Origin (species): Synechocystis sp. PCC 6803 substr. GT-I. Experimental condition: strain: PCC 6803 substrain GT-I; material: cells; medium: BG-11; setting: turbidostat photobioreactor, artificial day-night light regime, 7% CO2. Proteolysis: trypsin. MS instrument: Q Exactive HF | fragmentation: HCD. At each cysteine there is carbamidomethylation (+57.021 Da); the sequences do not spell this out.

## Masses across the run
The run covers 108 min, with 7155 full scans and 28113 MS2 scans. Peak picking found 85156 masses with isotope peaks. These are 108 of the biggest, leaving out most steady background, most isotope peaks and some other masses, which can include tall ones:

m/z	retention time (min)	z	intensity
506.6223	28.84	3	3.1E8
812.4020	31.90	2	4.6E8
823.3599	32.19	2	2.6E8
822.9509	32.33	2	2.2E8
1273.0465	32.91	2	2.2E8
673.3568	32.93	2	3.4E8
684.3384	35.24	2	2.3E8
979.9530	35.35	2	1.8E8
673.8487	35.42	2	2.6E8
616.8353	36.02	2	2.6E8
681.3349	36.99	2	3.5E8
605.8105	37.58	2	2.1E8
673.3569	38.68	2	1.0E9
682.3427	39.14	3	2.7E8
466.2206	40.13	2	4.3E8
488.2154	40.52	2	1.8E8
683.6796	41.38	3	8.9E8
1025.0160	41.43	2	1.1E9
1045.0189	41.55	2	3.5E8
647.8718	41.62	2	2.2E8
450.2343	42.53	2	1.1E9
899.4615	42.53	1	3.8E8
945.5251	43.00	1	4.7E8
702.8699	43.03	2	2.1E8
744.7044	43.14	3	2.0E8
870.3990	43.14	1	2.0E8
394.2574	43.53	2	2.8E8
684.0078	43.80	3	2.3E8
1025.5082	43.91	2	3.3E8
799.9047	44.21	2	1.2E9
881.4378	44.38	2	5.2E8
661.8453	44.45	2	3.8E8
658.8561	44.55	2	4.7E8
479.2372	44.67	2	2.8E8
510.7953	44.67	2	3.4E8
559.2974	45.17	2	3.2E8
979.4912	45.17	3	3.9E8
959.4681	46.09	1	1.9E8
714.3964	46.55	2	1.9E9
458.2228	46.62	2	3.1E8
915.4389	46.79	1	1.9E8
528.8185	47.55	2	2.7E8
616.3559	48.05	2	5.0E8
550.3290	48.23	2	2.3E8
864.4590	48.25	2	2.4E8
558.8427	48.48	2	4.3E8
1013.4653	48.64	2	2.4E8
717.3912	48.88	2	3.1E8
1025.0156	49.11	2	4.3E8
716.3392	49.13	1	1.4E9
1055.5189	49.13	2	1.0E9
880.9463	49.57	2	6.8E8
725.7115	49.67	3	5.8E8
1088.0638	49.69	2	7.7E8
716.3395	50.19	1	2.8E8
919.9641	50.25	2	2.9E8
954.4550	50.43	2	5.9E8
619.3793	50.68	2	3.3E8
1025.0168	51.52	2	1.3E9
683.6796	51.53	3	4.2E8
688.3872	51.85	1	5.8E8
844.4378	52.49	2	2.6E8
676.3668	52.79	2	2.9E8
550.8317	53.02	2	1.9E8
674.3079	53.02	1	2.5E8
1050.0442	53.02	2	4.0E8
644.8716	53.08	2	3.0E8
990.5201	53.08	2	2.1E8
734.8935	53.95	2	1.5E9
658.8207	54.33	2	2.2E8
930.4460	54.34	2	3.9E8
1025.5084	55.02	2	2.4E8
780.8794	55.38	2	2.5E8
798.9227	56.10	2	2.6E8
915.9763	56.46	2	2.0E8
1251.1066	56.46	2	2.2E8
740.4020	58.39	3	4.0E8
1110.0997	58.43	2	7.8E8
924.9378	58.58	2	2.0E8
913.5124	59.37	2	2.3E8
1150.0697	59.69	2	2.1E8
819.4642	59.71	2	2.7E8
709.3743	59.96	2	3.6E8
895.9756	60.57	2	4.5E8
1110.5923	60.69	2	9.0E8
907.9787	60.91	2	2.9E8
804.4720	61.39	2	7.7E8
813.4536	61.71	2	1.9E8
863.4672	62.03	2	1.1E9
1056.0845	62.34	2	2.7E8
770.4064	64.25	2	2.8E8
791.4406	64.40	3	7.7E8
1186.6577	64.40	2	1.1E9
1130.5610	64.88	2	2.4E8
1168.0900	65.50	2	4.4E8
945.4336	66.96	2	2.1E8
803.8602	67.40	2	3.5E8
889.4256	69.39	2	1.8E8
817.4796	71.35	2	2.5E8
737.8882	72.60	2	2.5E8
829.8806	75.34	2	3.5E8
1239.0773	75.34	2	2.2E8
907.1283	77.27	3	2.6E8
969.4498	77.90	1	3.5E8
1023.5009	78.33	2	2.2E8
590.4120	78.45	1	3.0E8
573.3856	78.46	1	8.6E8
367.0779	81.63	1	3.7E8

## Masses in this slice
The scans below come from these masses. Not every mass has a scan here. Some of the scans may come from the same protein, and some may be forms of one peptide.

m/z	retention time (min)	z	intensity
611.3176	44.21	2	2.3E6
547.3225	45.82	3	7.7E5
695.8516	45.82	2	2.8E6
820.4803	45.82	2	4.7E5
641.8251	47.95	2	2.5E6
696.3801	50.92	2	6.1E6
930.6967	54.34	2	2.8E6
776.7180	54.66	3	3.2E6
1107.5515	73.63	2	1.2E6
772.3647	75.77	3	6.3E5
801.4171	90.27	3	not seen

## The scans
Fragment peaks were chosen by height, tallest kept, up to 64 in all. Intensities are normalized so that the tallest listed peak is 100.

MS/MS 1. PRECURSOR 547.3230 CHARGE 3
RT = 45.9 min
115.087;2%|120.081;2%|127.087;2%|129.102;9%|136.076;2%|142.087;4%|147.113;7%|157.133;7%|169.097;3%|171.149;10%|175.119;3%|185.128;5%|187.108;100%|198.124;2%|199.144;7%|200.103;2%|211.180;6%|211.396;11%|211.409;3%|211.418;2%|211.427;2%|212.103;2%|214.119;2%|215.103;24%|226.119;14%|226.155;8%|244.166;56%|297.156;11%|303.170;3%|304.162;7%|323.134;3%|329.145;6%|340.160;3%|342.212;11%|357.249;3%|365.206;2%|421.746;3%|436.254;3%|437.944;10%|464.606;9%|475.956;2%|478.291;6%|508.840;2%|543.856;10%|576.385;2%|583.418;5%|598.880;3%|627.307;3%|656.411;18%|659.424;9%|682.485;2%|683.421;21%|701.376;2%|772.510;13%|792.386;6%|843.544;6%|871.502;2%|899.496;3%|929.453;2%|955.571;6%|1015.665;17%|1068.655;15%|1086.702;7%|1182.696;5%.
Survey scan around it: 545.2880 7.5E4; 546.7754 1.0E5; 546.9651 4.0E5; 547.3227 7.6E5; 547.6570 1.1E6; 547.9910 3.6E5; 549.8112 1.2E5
Fragment annotation:
y1-H2O 129.102
y1 147.113
int. AP 169.097
a2 187.108
int. PQ-CO 198.124
int. QA 200.103
int. NP 212.103
int. VN 214.119
b2 215.103
int. PQ 226.119
y2-H2O 226.155
y2 244.166
int. PQA 297.156
b3 329.145
int. NPQ 340.160
y3 357.249
y12³⁺ 437.944
y13³⁺ 475.956
y10²⁺ 543.856
y5 583.418
y12²⁺ 656.411
int. PVHVLL 659.424
y6 682.485
y9 1015.665
y10 1086.702
Matches: {"DVNPQAPVHVLLIPK": 0.99}

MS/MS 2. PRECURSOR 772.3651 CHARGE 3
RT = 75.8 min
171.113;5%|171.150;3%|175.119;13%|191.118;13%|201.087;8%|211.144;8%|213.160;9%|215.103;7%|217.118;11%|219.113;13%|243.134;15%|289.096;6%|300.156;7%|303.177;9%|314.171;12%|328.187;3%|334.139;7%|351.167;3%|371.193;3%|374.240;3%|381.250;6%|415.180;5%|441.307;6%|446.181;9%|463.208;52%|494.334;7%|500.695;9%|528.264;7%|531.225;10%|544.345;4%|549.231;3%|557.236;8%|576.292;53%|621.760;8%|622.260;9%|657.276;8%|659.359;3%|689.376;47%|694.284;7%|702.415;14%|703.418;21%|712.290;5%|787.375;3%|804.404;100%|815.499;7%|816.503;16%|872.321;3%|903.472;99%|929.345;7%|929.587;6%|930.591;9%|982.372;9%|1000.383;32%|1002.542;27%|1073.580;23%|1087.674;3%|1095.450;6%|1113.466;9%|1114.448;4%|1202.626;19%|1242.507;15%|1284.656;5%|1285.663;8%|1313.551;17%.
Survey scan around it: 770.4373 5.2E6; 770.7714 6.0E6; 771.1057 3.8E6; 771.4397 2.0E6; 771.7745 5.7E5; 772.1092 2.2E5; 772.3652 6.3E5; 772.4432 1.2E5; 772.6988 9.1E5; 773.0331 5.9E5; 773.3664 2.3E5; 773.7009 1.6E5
Fragment annotation:
int. AV 171.113
y1 175.119
a2 191.118
int. EA 201.087
int. VD 215.103
b2 219.113
int. IE 243.134
int. CQ 289.096
int. EAV 300.156
y2 303.177
int. AIE 314.171
int. VDL 328.187
b3 334.139
int. GAIE 371.193
y3-NH3 446.181
y3 463.208
b5-H2O 531.225
b5 549.231
y4 576.292
y5 689.376
b6-H2O 694.284
b6 712.290
y6-NH3 787.375
y6 804.404
b7 872.321
y7 903.472
b8 929.345
b9-H2O 982.372
b9 1000.383
y8 1002.542
y9 1073.580
b10-H2O 1095.450
b10 1113.466
y10 1202.626
b11 1242.507
b12 1313.551
Matches: {"AFDQSYCGAIEAVVDLICQR": 0.99}

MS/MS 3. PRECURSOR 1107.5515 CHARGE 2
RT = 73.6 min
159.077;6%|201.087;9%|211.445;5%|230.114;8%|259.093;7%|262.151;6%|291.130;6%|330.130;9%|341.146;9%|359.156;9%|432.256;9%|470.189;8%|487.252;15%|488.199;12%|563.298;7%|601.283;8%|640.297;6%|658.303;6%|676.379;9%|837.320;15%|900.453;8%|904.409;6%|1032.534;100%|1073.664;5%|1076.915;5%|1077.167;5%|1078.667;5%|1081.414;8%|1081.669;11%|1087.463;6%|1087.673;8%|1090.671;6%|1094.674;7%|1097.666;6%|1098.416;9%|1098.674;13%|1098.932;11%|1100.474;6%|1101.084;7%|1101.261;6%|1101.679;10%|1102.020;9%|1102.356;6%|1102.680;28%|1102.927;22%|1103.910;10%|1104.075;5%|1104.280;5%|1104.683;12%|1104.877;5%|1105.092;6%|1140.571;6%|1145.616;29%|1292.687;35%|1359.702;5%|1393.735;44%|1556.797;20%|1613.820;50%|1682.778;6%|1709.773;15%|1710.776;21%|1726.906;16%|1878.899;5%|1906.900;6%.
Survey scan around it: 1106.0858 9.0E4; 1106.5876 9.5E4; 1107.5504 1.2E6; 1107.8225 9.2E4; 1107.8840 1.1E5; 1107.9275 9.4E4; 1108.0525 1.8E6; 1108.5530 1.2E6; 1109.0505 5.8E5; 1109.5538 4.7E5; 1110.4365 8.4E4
Fragment annotation:
b2 159.077
int. AE 201.087
b3 230.114
int. EE 259.093
y2 262.151
int. AEE 330.130
b4-H2O 341.146
b4 359.156
y4 432.256
b5-H2O 470.189
b5 488.199
y5 563.298
b6 601.283
b7-H2O 640.297
b7 658.303
y6 676.379
b9-H2O 904.409
y9 1032.534
y10 1145.616
y11 1292.687
y12 1393.735
y13 1556.797
y14 1613.820
y15 1726.906
Matches: {"SAAEELGYTFLPCVLMGLSR": 0.99}

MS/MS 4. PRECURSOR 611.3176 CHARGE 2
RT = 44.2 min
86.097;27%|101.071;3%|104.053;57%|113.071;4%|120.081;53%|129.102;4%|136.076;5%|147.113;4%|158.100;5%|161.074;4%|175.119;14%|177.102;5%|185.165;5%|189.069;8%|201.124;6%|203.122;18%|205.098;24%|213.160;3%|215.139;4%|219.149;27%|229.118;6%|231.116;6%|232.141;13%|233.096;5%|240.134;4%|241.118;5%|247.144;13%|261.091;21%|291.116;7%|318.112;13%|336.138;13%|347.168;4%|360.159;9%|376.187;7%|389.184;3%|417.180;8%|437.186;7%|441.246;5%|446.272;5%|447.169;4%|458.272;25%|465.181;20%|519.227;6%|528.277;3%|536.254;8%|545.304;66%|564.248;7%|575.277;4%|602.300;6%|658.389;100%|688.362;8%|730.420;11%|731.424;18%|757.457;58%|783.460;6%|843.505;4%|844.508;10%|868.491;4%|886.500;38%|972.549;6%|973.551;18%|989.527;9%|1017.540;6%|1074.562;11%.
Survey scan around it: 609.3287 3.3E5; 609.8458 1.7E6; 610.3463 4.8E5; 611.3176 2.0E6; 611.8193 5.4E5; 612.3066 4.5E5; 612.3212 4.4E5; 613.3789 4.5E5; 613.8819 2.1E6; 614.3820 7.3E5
Fragment annotation:
imm L/I 86.097
imm M 104.053
imm F 120.081
int. GM-CO 161.074
y1 175.119
a2 177.102
int. VI-CO 185.165
int. GM 189.069
int. IS 201.124
b2 205.098
int. VI 213.160
int. EV 229.118
int. ME-CO 233.096
int. ME 261.091
int. GME 318.112
b3 336.138
int. MEV 360.159
int. GMEV 417.180
a4 437.186
y4-NH3 441.246
b4-H2O 447.169
y4 458.272
b4 465.181
y5-NH3 528.277
a5 536.254
y5 545.304
b5 564.248
y6 658.389
y7 757.457
y8-H2O 868.491
y8 886.500
y9 1017.540
y10 1074.562
Matches: {"FGMEVISPSVR": 0.99}
Apparently also in the isolation window: FVELGQVSAIR, 2+, precursor 609.85. Ions: b2 247.144, b3 376.187, y4 446.272, y7 730.420, y8 843.505, y9 972.549

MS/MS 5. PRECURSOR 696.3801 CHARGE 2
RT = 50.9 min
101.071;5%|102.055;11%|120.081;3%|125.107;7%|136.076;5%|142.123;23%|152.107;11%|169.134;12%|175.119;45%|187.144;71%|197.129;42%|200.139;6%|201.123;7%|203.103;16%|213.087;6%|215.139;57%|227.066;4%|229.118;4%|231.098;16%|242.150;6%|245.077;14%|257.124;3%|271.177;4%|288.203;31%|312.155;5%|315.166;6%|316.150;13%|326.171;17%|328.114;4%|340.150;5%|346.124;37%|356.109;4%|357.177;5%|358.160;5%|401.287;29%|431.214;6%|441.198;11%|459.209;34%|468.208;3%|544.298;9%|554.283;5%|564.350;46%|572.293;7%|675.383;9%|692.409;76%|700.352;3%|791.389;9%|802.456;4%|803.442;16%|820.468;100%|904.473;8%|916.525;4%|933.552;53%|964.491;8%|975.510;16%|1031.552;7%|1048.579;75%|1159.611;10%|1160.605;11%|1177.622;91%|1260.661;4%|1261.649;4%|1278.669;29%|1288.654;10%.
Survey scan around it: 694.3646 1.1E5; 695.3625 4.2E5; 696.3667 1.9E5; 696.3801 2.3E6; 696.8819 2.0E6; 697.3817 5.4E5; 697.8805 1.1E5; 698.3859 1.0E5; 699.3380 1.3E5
Fragment annotation:
imm Q 101.071
imm E 102.055
imm Y 136.076
y1 175.119
a2 187.144
b2-H2O 197.129
int. DL-CO 201.123
int. TE-CO 203.103
int. TE-H2O 213.087
b2 215.139
int. ED-H2O 227.066
int. DL 229.118
int. TE 231.098
int. LQ 242.150
int. ED 245.077
int. QQ 257.124
y2-NH3 271.177
y2 288.203
b3-H2O 326.171
int. TED-H2O 328.114
int. EDL-H2O 340.150
int. TED 346.124
int. DLQ 357.177
int. EDL 358.160
y3 401.287
a4 431.214
b4-H2O 441.198
b4 459.209
a5 544.298
b5-H2O 554.283
y4 564.350
b5 572.293
y5-NH3 675.383
y5 692.409
b6 700.352
y6-NH3 803.442
y6 820.468
y7-NH3 916.525
y7 933.552
y8-NH3 1031.552
y8 1048.579
y9-H2O 1159.611
y9-NH3 1160.605
y9 1177.622
y10-H2O 1260.661
y10-NH3 1261.649
y10 1278.669
Matches: {"LTEDLQQYLLR": 0.99}

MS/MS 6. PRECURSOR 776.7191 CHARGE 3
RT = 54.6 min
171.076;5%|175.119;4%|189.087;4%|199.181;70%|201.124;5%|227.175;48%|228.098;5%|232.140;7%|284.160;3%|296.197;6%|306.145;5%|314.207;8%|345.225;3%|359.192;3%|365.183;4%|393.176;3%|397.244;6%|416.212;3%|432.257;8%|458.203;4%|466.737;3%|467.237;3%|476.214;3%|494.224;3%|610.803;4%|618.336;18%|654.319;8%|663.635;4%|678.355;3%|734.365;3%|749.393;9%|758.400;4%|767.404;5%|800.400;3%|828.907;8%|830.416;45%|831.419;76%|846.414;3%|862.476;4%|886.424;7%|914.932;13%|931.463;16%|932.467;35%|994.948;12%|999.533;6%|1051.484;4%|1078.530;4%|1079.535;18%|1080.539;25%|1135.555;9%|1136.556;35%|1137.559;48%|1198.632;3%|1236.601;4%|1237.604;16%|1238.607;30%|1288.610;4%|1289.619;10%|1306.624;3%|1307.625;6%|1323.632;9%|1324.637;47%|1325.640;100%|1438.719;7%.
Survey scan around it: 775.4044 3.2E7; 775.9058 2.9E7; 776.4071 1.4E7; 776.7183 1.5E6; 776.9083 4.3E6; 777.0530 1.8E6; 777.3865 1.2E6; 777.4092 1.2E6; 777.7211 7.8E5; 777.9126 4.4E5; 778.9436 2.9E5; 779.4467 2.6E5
Fragment annotation:
y1 175.119
a2 199.181
b2 227.175
y2 232.140
y20³⁺ 663.635
y6 678.355
y7 749.393
y16²⁺ 800.400
y17²⁺ 828.907
y8 862.476
y18²⁺ 886.424
y19²⁺ 914.932
y20²⁺ 994.948
y9 999.533
y21²⁺ 1051.484
y11 1198.632
y14-NH3 1438.719
Matches: {"LLICGN[+0.9840]GGSAADAQHLAAEFVGR": 0.99}

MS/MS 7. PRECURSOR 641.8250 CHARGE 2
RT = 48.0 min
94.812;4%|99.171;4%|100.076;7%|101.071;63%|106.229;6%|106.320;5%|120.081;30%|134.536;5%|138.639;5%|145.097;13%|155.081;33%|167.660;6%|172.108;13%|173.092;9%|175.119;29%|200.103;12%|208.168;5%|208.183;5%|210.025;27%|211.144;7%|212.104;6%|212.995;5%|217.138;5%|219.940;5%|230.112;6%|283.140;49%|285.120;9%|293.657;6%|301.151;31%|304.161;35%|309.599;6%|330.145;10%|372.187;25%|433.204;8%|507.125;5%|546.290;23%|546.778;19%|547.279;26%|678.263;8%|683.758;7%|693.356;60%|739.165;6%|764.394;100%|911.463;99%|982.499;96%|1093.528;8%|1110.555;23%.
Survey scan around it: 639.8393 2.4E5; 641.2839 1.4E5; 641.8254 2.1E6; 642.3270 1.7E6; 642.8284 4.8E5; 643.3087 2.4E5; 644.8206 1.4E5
Fragment annotation:
imm Q 101.071
imm F 120.081
a2 145.097
b2-H2O 155.081
int. QA-CO 172.108
b2 173.092
y1 175.119
int. QA 200.103
int. TQ-H2O 212.104
int. TQ 230.112
b3-H2O 283.140
b3 301.151
y2 304.161
b4 372.187
y3 433.204
y4 546.290
y9-H2O²⁺ 546.778
y5 693.356
y6 764.394
y7 911.463
y8 982.499
y9-NH3 1093.528
y9 1110.555
Matches: {"ATQAFAFLEER": 0.99}

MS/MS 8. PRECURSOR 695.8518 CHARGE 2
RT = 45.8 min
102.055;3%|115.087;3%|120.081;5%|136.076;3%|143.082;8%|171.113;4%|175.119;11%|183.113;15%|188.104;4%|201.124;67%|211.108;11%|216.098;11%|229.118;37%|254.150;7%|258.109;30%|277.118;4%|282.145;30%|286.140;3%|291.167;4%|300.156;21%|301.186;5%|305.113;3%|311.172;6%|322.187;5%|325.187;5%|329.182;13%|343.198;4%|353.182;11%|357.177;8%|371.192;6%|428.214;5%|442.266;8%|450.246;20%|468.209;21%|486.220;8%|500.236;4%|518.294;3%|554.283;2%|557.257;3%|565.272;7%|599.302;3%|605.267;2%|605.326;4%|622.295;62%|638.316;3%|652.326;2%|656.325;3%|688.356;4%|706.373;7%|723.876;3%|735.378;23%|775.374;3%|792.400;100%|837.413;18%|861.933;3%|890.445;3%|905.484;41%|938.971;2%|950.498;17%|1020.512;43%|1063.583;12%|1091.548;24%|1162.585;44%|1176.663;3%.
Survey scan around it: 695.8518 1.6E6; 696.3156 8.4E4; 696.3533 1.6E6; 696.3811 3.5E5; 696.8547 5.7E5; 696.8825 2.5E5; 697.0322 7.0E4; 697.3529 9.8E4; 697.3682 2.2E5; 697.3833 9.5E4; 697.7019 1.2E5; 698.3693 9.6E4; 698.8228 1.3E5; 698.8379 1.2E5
Fragment annotation:
a1 102.055
int. AA-CO 115.087
imm F 120.081
int. AA 143.082
int. VA 171.113
y1 175.119
a2 201.124
b2-H2O 211.108
b2 229.118
int. AAD 258.109
b3-H2O 282.145
int. DLG 286.140
b3 300.156
y2 322.187
a4 343.198
b4-H2O 353.182
int. VAAD 357.177
b4 371.192
y3 450.246
b5-H2O 468.209
b5 486.220
y4 565.272
b6 599.302
y5-NH3 605.267
y5 622.295
b7-H2O 638.316
b7 656.325
y6 735.378
y7-NH3 775.374
y7 792.400
y8 905.484
y9 1020.512
y10 1091.548
y11 1162.585
Matches: {"EVAADLGIGDQFR": 0.99}
Apparently also in the isolation window: NTLLIMTSNIGSK, 2+, precursor 696.38. Ions: b2 216.098, y3 291.167, b3 329.182, b4 442.266, y5 518.294, y6 605.326, y7 706.373, y8 837.413, y9 950.498, y10 1063.583, y11 1176.663

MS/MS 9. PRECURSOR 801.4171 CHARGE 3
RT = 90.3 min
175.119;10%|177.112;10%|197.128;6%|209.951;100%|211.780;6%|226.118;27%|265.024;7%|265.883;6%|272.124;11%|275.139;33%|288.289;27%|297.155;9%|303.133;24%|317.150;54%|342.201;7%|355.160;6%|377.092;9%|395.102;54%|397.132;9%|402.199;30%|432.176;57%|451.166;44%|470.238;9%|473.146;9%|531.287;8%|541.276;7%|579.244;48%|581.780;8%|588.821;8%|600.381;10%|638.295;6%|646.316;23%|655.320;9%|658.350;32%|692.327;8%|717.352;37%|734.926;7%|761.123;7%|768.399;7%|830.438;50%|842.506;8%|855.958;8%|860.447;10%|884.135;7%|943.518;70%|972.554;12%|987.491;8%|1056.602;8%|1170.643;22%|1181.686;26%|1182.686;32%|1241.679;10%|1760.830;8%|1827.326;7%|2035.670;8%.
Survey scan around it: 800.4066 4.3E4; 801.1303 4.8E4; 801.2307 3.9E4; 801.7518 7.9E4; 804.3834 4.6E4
Fragment annotation:
y1 175.119
int. GPA 226.118
a2 275.139
b2 303.133
b3 432.176
int. PGPAF 470.238
y4 531.287
int. PGPAFA 541.276
b4 579.244
y5 646.316
b5 692.327
y6 717.352
y7 830.438
y16²⁺ 855.958
y8 943.518
y9 1056.602
y10 1170.643
y11 1241.679
Matches: {"[+26.0157]-EFEFLPGPAFANILLADEINR": 0.90}

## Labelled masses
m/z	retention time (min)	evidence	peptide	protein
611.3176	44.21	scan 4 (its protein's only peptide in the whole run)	FGMEVISPSVR	Slr1541 protein (P73425) (rests on one peptide)
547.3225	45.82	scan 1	DVNPQAPVHVLLIPK	slr1234
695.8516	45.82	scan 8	EVAADLGIGDQFR	slr1234
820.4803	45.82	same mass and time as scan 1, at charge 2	DVNPQAPVHVLLIPK	slr1234
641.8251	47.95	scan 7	ATQAFAFLEER	moxR
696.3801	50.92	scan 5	LTEDLQQYLLR	moxR
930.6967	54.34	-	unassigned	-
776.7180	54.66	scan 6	LLICGN[+0.9840]GGSAADAQHLAAEFVGR	gmhA
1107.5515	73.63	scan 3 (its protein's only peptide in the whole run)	SAAEELGYTFLPCVLMGLSR	Slr1287 protein (P74202) (rests on one peptide)
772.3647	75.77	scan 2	AFDQSYCGAIEAVVDLICQR	gmhA
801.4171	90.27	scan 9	[+26.0157]-EFEFLPGPAFANILLADEINR	moxR

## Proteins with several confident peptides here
- Scans 1 and 8: 2 peptides of Uncharacterized HIT-like protein slr1234 (slr1234, P73481). These scans cover residues 31-45 and 71-83 of its 114 residues.
- Scans 2 and 6: 2 peptides of Phosphoheptose isomerase (gmhA, Q55797). These scans cover residues 15-34 and 41-63 of its 194 residues.
- Scans 5, 7 and 9: 3 peptides of MoxR protein (moxR, Q55419). These scans cover residues 87-107, 216-226 and 252-262 of its 303 residues.